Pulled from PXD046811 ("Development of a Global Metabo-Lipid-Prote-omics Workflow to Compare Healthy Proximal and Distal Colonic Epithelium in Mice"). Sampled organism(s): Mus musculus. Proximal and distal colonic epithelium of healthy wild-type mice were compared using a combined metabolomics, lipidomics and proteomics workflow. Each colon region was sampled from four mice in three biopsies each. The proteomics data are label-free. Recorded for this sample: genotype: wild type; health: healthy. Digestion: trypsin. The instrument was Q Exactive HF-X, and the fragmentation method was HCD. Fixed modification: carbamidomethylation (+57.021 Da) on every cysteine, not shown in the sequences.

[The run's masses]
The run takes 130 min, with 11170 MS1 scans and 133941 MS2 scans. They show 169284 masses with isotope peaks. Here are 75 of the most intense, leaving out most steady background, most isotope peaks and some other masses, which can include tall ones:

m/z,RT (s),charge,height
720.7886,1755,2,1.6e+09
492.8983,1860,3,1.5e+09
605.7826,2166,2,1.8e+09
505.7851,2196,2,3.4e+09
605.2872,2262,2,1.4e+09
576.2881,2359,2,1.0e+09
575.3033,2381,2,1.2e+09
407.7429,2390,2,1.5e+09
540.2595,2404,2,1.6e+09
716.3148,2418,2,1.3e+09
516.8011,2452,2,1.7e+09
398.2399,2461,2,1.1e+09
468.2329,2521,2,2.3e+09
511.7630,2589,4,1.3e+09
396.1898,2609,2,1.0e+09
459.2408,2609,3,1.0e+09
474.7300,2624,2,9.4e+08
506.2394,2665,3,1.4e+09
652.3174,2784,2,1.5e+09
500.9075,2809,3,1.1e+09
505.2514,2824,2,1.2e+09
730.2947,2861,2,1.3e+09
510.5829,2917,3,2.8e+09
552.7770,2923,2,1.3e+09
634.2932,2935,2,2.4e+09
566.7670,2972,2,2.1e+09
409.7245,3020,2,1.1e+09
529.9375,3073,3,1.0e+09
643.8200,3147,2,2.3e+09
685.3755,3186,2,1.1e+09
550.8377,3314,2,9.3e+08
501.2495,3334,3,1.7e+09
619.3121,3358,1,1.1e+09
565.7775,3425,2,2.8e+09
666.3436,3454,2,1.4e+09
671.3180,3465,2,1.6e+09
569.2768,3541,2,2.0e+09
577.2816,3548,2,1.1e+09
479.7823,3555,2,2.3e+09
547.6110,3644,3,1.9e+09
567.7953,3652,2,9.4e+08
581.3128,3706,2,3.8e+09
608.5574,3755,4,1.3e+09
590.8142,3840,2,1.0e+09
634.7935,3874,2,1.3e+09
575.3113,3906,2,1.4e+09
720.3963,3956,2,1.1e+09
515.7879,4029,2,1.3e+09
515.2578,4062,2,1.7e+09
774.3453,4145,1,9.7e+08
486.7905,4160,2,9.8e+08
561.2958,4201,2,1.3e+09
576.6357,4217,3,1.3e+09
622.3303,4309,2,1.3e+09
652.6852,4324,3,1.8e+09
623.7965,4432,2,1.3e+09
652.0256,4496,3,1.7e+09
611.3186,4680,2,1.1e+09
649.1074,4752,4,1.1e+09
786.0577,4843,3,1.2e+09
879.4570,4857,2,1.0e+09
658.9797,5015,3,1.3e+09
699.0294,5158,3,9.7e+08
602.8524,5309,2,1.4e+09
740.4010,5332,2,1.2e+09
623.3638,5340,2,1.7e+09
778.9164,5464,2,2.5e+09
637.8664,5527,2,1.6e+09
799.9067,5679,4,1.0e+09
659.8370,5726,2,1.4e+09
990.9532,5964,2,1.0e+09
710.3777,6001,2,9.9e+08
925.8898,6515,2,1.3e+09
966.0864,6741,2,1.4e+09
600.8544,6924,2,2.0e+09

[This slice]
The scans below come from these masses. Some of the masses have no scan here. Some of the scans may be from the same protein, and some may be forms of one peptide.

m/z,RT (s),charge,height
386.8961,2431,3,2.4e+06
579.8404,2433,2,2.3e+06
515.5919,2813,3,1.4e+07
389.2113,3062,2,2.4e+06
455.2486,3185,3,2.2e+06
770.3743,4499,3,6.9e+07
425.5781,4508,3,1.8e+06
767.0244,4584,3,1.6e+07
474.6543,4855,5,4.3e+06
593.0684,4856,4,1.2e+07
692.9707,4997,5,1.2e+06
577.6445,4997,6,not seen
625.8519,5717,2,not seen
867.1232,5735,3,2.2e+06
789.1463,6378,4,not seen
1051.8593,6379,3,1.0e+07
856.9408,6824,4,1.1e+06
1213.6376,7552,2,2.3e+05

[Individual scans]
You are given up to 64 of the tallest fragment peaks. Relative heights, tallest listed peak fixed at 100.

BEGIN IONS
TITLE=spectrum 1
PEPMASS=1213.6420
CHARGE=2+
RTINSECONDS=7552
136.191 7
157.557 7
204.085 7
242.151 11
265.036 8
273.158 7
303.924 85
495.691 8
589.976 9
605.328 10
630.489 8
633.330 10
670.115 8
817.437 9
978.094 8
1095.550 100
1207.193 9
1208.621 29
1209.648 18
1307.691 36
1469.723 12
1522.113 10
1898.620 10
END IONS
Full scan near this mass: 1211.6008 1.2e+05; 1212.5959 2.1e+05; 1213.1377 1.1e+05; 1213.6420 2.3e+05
Plausible peptides: {"GALVYELADSVVIPFNIQDYAK via the M+1 peak": 0.90}
Peak annotations: 242.15: b3 | 605.33: a6 | 633.33: b6 | 817.44: b8 | 1095.55: y9 | 1208.62: y10 | 1307.69: y11

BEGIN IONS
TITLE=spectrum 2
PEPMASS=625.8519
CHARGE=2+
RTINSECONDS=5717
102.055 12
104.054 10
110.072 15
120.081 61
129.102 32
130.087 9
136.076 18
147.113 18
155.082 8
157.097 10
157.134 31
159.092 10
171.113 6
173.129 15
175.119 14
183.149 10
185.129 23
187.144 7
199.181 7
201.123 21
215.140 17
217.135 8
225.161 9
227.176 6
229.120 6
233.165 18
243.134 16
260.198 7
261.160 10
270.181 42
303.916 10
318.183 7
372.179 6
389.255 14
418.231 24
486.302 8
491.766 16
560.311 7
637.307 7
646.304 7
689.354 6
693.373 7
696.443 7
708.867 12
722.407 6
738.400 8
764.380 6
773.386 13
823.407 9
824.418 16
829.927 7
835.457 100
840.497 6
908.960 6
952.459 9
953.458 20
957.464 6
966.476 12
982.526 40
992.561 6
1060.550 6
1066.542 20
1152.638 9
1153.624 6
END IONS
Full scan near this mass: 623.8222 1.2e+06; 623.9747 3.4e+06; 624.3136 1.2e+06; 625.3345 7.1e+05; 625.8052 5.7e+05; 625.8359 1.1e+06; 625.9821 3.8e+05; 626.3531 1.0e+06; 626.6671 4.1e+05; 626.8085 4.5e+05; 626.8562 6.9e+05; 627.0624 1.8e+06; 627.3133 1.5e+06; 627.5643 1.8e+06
Plausible peptides: no peptide assigned

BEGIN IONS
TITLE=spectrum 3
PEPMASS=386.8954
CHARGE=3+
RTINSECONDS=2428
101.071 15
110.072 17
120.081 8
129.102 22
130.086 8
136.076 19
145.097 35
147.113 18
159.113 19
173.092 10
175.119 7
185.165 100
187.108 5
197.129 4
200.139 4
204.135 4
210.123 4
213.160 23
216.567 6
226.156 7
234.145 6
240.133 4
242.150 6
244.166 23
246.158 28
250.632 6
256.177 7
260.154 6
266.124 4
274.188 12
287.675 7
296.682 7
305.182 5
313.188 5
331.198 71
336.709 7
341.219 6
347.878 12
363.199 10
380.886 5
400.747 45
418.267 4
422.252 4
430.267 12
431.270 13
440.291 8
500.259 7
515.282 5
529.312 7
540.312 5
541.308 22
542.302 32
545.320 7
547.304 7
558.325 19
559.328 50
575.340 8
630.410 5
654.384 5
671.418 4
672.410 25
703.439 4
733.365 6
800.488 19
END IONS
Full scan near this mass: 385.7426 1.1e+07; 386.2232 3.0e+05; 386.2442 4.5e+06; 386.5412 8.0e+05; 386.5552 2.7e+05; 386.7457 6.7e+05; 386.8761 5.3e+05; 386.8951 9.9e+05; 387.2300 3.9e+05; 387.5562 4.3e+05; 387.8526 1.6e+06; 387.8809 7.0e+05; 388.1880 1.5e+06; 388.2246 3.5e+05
Plausible peptides: {"TASVPKVETVK": 0.99}
Peak annotations: 129.10: y1-H2O | 130.09: y1-NH3 | 145.10: a2 | 147.11: y1 | 173.09: b2 | 400.75: y7++ | 529.31: y10++ | 575.34: y5 | 703.44: y6 | 800.49: y7
Probable second peptide in the scan: VIQVPSK/2 at m/z 385.74, with 213.16: b2 | 234.15: y2 | 331.20: y3 | 341.22: b3 | 430.27: y4 | 558.33: y5

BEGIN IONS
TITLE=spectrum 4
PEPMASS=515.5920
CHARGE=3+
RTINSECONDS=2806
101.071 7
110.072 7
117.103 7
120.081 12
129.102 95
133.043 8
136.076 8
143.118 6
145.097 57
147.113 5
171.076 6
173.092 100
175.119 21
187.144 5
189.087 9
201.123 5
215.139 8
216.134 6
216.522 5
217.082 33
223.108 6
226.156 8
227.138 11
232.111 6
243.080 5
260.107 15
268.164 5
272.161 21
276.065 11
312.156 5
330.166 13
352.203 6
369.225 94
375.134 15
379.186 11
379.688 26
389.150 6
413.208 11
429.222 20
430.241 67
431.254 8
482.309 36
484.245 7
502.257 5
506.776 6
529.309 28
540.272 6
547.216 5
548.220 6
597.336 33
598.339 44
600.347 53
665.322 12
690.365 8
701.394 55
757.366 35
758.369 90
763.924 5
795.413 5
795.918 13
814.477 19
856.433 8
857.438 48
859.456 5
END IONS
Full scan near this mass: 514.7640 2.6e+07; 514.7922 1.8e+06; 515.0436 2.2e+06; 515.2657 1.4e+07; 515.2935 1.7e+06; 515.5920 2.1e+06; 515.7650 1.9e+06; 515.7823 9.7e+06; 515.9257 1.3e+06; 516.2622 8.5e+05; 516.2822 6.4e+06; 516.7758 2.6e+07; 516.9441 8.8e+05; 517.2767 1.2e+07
Plausible peptides: {"SKSYGANFSWNKR": 0.90}
Peak annotations: 120.08: immonium F | 136.08: immonium Y | 175.12: y1 | 216.13: b2 | 540.27: y9++ | 665.32: y11++ | 690.37: y5
Probable second peptide in the scan: TAVCDIPPR/2 at m/z 514.76, with 173.09: b2 | 272.16: b3 | 369.23: y3 | 482.31: y4 | 547.22: b5 | 597.34: y5 | 757.37: y6 | 856.43: y7

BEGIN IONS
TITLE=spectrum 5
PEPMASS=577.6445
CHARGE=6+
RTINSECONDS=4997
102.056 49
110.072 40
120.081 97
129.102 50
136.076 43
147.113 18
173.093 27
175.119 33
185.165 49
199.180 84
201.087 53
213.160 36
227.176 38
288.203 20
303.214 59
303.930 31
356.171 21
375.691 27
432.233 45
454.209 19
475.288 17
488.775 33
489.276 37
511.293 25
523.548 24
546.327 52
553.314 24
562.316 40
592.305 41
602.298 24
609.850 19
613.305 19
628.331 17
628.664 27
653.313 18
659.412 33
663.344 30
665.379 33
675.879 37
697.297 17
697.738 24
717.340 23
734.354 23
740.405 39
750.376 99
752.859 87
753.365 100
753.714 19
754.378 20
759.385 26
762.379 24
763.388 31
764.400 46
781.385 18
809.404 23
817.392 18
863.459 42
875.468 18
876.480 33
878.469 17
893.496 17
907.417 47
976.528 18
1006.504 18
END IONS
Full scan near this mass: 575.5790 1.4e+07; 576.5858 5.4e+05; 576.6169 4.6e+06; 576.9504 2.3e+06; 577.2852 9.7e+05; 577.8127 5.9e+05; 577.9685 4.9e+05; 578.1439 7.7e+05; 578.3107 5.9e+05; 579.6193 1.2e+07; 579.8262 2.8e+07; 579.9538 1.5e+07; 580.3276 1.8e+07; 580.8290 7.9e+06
Plausible peptides: {"VLYKLPGHAGSINEVAFHPDEPIILSASSDKR": 0.90}
Peak annotations: 102.06: immonium E | 110.07: immonium H | 120.08: immonium F | 136.08: immonium Y | 175.12: y1 | 185.17: a2 | 199.18: int. II-CO | 213.16: b2 | 227.18: int. II | 303.21: y2 | 356.17: int. AFH | 375.69: y7++ | 432.23: y8++ | 488.78: y9++ | 489.28: y9++ M+1 | 553.31: b11-H2O++ | 562.32: b11++ | 592.31: y5 | 609.85: b12-H2O++ | 628.33: y17+++ | 628.66: y17+++ M+1 | 663.34: y6 | 675.88: b13++ | 740.41: b14++ | 750.38: y7 | 764.40: y14++ | 863.46: y8

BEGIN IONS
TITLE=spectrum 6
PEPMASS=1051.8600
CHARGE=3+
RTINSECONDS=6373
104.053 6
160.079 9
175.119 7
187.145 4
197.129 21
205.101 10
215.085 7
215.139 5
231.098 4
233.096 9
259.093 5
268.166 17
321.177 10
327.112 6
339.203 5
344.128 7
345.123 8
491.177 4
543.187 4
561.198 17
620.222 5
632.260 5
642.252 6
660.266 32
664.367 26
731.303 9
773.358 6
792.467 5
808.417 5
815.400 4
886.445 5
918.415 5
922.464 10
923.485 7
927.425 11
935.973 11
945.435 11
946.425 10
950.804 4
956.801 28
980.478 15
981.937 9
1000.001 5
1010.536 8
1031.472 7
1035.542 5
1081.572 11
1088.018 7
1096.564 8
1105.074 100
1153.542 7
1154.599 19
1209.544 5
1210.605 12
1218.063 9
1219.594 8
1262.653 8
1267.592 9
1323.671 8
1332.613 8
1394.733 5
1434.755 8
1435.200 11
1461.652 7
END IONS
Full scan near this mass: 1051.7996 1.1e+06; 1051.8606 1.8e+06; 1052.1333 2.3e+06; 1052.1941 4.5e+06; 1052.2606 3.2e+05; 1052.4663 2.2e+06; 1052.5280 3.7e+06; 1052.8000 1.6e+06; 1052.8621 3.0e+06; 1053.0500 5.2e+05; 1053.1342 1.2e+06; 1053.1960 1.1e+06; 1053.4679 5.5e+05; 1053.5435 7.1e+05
Plausible peptides: {"LTAPSCSEVPLQGYQQALEASMKPFVSSK": 0.99}
Peak annotations: 104.05: immonium M | 187.15: a2 | 197.13: b2-H2O | 215.14: b2 | 268.17: b3-H2O | 321.18: y3 | 327.11: int. PSC-H2O | 339.20: int. PLQ | 345.12: int. PSC | 561.20: int. PSCSE | 660.27: int. PSCSEV | 664.37: y6 | 792.47: y7 | 927.43: b9-H2O | 935.97: y17++ | 945.44: b9 | 956.80: y26+++ | 980.48: y27+++ | 1000.00: y18++ | 1010.54: y9 | 1081.57: y10 | 1096.56: y20-NH3++ | 1105.07: y20++ | 1154.60: y21++ | 1210.61: y11 | 1262.65: y23++ | 1394.73: y13
Probable second peptide in the scan: MTEEEVEMLVAGHEDSNGCINYEELVR/3 at m/z 1051.79, with 175.12: y1 | 233.10: b2 | 620.22: b5 | 808.42: y6 | 922.46: y7 | 1035.54: y8

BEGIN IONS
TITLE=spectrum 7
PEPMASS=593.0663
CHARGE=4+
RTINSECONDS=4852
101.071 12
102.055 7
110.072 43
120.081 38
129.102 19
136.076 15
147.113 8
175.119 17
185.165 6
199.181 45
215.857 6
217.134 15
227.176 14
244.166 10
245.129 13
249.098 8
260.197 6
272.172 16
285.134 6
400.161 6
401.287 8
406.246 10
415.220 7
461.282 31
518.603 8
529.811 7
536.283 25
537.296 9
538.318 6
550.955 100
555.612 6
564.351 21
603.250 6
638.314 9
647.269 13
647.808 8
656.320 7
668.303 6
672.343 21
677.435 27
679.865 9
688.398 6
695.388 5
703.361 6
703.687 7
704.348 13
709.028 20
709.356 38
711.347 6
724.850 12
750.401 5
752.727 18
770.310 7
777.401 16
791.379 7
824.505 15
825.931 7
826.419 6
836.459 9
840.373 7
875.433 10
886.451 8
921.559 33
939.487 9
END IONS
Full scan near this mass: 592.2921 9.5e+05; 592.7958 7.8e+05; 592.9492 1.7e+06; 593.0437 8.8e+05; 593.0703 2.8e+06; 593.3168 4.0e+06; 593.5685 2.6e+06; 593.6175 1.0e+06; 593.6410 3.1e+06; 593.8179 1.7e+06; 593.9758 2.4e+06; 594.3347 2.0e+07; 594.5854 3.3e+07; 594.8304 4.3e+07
Plausible peptides: {"ILQHKDEFNADHPFIYIIR": 0.99}
Peak annotations: 101.07: immonium Q | 102.06: immonium E | 110.07: immonium H | 120.08: immonium F | 136.08: immonium Y | 175.12: y1 | 199.18: a2 | 217.13: int. PF-CO | 227.18: b2 | 245.13: int. PF | 401.29: y3 | 461.28: y7++ | 529.81: y8++ | 564.35: y4 | 647.81: b11-NH3++ | 656.32: b11++ | 672.34: y16+++ | 677.44: y5 | 679.87: y11++ | 724.85: b12++ | 752.73: y18+++ | 824.51: y6 | 875.43: y14++ | 921.56: y7 | 939.49: y15++

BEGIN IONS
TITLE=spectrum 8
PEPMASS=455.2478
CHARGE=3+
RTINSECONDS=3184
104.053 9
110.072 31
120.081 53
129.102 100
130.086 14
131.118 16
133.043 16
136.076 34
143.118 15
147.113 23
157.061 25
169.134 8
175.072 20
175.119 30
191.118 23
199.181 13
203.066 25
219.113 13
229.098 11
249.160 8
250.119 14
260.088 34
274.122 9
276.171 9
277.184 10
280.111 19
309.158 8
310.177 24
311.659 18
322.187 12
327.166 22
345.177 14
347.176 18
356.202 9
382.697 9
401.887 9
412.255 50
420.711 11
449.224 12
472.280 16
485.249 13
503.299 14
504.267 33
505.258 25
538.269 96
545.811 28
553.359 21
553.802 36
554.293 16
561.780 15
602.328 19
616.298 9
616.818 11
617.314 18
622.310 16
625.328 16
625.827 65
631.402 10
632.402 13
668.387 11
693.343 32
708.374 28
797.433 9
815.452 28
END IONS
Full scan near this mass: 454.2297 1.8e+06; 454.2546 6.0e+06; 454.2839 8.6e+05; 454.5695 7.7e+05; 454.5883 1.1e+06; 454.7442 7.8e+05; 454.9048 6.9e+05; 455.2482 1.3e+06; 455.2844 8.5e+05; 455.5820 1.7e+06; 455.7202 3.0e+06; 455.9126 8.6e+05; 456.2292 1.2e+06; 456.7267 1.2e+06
Plausible peptides: {"ICFKFDHLRK": 0.99}
Peak annotations: 110.07: immonium H | 120.08: immonium F | 129.10: y1-H2O | 130.09: y1-NH3 | 133.04: immonium C(cam) | 147.11: y1 | 274.12: b2 | 277.18: y4++ | 472.28: y7++ | 538.27: int. FKFD | 545.81: y8++ | 553.36: y4 | 616.82: y9-H2O++ | 617.31: y9-NH3++ | 625.83: y9++ | 668.39: y5 | 797.43: y6-H2O | 815.45: y6

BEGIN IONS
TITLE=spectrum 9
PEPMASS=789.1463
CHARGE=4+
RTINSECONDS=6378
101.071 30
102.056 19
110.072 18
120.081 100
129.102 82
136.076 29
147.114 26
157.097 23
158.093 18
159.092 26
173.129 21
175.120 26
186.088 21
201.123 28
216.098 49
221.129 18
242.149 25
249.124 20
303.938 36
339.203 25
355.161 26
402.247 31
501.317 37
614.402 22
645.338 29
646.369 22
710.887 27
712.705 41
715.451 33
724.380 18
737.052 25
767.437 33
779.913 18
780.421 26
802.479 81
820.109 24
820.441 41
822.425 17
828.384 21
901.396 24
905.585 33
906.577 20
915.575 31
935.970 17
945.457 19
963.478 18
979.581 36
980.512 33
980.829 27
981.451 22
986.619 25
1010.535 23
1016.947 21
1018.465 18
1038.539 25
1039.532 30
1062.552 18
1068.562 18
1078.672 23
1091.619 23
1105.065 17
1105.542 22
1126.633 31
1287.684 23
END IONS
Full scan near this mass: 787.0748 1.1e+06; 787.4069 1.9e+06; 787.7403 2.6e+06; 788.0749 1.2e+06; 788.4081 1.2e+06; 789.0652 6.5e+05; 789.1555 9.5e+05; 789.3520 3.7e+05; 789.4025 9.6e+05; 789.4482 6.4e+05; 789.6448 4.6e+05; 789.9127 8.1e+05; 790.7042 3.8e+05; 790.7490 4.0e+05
Same neutral mass as scan 6, in a different charge state and at about the same time. Shared peaks include scan 6's y9, y17++ and y20++.
Plausible peptides: {"LTAPSCSEVPLQGYQQALEASMKPFVSSK": 0.60}
Peak annotations: 101.07: immonium Q | 102.06: immonium E | 120.08: immonium F | 129.10: y1-H2O | 136.08: immonium Y | 147.11: y1 | 737.05: y20+++ | 935.97: y17++ | 1010.54: y9 | 1105.07: y20++

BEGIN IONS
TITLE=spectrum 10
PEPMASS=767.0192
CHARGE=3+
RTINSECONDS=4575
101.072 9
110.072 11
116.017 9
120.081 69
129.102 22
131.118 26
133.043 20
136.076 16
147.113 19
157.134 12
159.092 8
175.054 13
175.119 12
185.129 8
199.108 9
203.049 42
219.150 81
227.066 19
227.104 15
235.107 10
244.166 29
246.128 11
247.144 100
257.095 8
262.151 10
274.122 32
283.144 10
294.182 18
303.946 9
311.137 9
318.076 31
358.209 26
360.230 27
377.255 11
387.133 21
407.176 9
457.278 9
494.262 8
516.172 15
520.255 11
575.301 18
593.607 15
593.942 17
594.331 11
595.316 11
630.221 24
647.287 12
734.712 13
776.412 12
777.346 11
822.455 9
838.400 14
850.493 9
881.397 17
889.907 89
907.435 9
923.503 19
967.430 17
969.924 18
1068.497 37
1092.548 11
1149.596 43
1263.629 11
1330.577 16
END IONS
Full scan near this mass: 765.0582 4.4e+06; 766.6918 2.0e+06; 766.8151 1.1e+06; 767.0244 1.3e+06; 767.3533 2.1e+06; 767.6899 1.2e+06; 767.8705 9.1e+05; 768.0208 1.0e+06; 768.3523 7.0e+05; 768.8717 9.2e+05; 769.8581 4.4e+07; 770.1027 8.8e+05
Plausible peptides: {"FVLCPECENPETDLHVNPK via the M+1 peak": 0.90}
Peak annotations: 110.07: immonium H | 120.08: immonium F | 129.10: y1-H2O | 133.04: immonium C(cam) | 147.11: y1 | 199.11: int. PE-CO | 219.15: a2 | 227.10: int. PE | 244.17: y2 | 246.13: int. LC-CO | 247.14: b2 | 274.12: int. LC | 358.21: y3 | 360.23: b3 | 387.13: int. CPE | 457.28: y4 | 520.26: b4 | 575.30: y10++ | 594.33: y5 | 630.22: int. PECEN | 822.46: y7 | 881.40: y15-NH3++ | 889.91: y15++ | 923.50: y8 | 969.92: y16++ | 1149.60: y10 | 1263.63: y11

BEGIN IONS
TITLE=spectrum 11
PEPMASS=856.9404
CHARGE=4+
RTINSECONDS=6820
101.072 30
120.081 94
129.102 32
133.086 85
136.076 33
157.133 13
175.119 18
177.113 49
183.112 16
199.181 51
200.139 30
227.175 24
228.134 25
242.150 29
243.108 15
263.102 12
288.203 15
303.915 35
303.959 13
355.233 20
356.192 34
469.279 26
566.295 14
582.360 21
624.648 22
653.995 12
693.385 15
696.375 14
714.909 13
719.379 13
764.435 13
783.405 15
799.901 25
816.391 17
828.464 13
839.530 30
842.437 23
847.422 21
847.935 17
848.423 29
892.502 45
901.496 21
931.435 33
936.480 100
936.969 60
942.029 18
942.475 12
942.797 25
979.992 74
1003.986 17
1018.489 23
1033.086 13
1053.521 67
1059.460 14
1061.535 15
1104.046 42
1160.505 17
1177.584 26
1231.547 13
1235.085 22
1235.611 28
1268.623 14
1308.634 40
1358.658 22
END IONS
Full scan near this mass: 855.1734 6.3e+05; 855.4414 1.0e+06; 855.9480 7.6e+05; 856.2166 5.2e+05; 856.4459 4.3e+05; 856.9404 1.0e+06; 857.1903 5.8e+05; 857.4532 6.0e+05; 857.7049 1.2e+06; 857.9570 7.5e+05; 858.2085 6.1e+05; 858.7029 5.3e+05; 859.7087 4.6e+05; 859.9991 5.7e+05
Plausible peptides: {"ILQNIQVFDFTFSPEEMKQLDALNKNWR": 0.99}
Peak annotations: 101.07: immonium Q | 120.08: immonium F | 175.12: y1 | 199.18: a2 | 227.18: b2 | 355.23: b3 | 356.19: int. LQN | 469.28: b4 | 582.36: b5 | 624.65: y15+++ | 693.39: y11++ | 901.50: y7 | 936.48: y15++ | 979.99: y16++ | 1053.52: y17++ | 1104.05: y18++ | 1177.58: y19++ | 1235.09: y20++ | 1308.63: y21++

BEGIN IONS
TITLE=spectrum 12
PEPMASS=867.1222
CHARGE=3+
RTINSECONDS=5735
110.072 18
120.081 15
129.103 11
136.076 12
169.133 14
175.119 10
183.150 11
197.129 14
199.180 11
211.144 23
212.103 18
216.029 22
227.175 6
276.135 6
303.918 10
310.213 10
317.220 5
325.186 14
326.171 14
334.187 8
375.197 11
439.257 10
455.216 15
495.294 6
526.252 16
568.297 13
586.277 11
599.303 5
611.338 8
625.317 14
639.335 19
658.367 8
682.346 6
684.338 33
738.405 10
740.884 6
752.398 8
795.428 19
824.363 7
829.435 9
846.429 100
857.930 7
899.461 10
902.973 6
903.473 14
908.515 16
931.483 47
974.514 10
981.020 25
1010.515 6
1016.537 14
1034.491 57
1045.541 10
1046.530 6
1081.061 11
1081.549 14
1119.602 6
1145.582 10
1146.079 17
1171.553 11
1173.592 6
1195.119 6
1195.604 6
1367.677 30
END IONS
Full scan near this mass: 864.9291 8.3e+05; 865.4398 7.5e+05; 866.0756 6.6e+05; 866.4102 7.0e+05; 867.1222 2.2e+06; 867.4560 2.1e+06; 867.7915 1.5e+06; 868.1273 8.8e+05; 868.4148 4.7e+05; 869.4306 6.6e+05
Plausible peptides: {"LPVEEAVGIPNIPVHPIGYNDAER": 0.98}
Peak annotations: 110.07: immonium H | 136.08: immonium Y | 169.13: int. PV-CO | 175.12: y1 | 183.15: a2 | 197.13: int. PV | 211.14: b2 | 212.10: int. PN | 310.21: b3 | 325.19: int. IPN | 326.17: int. PVE | 334.19: int. PVH | 375.20: y3 | 439.26: b4 | 455.22: int. PVEE | 526.25: int. PVEEA | 568.30: b5 | 586.28: y10++ | 611.34: a6 | 625.32: int. PVEEAV | 639.34: b6 | 658.37: int. PNIPVH | 684.34: y12++ | 738.41: b7 | 740.88: y13++ | 795.43: b8 | 824.36: y7 | 829.44: y23+++ | 846.43: y15++ | 902.97: y16++ | 908.52: b9 | 931.48: y17++ | 981.02: y18++ | 1016.54: y19++ | 1034.49: y9 | 1081.06: y20++ | 1119.60: b11 | 1145.58: y21++ | 1146.08: y21++ M+1 | 1171.55: y10 | 1195.12: y22++ | 1367.68: y12

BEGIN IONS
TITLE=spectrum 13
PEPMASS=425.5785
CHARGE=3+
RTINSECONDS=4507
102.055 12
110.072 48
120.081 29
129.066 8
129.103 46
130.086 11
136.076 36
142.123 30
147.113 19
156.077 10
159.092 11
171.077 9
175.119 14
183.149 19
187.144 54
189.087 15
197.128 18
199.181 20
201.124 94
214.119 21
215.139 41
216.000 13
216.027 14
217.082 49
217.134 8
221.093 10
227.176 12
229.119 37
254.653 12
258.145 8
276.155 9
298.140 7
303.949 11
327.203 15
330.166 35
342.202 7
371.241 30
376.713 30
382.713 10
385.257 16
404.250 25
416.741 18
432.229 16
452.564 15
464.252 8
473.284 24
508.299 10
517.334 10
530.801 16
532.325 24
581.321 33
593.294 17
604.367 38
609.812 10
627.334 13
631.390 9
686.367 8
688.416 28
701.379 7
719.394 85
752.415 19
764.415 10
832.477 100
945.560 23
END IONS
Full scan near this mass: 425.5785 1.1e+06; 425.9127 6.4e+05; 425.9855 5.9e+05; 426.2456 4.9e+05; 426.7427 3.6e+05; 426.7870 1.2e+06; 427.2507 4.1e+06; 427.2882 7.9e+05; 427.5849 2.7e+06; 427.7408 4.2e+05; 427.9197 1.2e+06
Plausible peptides: {"ITDILDSIKEK": 0.99}
Peak annotations: 102.06: immonium E | 129.10: y1-H2O | 130.09: y1-NH3 | 147.11: y1 | 187.14: a2 | 197.13: b2-H2O | 215.14: b2 | 258.15: y2-H2O | 276.16: y2 | 330.17: b3 | 342.20: int. DIL | 404.25: y3 | 416.74: y7++ | 473.28: y8++ | 517.33: y4 | 530.80: y9++ | 581.32: y10++ | 604.37: y5 | 701.38: y6-H2O | 719.39: y6 | 832.48: y7 | 945.56: y8

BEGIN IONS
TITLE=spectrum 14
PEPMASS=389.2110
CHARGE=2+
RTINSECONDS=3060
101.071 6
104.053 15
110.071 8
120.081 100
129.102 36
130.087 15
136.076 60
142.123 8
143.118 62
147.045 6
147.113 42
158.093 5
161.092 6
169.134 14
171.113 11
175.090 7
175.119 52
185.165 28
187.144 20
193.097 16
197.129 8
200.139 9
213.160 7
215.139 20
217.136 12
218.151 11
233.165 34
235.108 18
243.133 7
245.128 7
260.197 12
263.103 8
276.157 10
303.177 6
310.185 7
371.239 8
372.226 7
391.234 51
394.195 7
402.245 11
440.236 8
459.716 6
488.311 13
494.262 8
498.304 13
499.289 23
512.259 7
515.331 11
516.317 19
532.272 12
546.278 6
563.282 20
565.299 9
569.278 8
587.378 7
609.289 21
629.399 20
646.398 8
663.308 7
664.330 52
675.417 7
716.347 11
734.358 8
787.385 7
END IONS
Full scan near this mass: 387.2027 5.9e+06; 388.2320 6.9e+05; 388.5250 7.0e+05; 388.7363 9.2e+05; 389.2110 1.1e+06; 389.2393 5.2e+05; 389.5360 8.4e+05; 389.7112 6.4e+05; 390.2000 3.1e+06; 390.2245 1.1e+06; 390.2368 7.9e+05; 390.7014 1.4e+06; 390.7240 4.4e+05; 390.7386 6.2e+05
Plausible peptides: {"ITGDPFK": 0.98}
Peak annotations: 120.08: immonium F | 129.10: y1-H2O | 130.09: y1-NH3 | 147.11: y1 | 187.14: a2 | 197.13: b2-H2O | 215.14: b2 | 391.23: y3 | 563.28: y5 | 664.33: y6

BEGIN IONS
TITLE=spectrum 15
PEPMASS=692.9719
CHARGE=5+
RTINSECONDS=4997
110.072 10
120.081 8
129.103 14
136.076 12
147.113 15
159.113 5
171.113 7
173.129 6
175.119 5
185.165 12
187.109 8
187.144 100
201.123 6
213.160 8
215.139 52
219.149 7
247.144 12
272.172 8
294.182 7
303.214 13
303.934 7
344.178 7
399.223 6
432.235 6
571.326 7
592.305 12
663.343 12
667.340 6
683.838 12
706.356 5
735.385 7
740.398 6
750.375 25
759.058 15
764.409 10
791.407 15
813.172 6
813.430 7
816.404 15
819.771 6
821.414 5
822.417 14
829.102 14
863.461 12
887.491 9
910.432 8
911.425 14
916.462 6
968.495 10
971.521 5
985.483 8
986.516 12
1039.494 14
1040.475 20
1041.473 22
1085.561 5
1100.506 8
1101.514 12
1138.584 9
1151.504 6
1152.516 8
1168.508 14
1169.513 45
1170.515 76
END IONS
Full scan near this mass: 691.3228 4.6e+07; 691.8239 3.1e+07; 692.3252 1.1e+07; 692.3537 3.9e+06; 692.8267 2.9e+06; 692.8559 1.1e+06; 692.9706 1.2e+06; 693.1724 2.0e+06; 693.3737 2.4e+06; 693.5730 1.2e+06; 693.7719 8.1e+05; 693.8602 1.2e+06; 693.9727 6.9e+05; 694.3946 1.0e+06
Same neutral mass as scan 5, at another charge and at about the same time. Shared peaks include scan 5's y1, y2, y5, y6, y7, y8, y8++ and y14++.
Plausible peptides: {"VLYKLPGHAGSINEVAFHPDEPIILSASSDKR": 0.90}
Peak annotations: 110.07: immonium H | 120.08: immonium F | 136.08: immonium Y | 175.12: y1 | 185.17: a2 | 213.16: b2 | 303.21: y2 | 432.24: y8++ | 592.31: y5 | 663.34: y6 | 740.40: b14++ | 750.38: y7 | 759.06: b21+++ | 764.41: y14++ | 791.41: b22+++ | 829.10: b23+++ | 863.46: y8 | 916.46: y26+++ | 986.52: y28+++

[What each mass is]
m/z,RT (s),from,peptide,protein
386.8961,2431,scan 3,TASVPKVETVK,Eif5
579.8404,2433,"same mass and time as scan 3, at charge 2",TASVPKVETVK,Eif5
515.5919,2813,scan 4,SKSYGANFSWNKR,Ndufs4
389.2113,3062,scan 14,ITGDPFK,Fubp3
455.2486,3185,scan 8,ICFKFDHLRK,Capza2
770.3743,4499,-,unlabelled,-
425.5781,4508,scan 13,ITDILDSIKEK,Ca13
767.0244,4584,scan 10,FVLCPECENPETDLHVNPK via the M+1 peak,Eif5
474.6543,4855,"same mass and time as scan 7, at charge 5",ILQHKDEFNADHPFIYIIR,Serpinb5
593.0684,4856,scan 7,ILQHKDEFNADHPFIYIIR,Serpinb5
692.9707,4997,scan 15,VLYKLPGHAGSINEVAFHPDEPIILSASSDKR,Snrnp40
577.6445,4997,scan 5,VLYKLPGHAGSINEVAFHPDEPIILSASSDKR,Snrnp40
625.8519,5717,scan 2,unlabelled,-
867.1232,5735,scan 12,LPVEEAVGIPNIPVHPIGYNDAER,Naalad2
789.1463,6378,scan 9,LTAPSCSEVPLQGYQQALEASMKPFVSSK (uncertain),"Mecr, if the peptide is right"
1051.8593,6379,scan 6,LTAPSCSEVPLQGYQQALEASMKPFVSSK,Mecr
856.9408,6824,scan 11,ILQNIQVFDFTFSPEEMKQLDALNKNWR,Akr1a1
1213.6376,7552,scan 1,GALVYELADSVVIPFNIQDYAK via the M+1 peak,Naalad2

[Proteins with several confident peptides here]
- Scans 1 and 12: 2 peptides of N-acetylated-alpha-linked acidic dipeptidase 2 (Naalad2, Q9CZR2). These scans cover residues 271-294 and 571-592 of its 740 residues.
- Scans 3 and 10: 2 peptides of Eukaryotic translation initiation factor 5 (Eif5, P59325). These scans cover residues 96-114 and 406-416 of its 429 residues.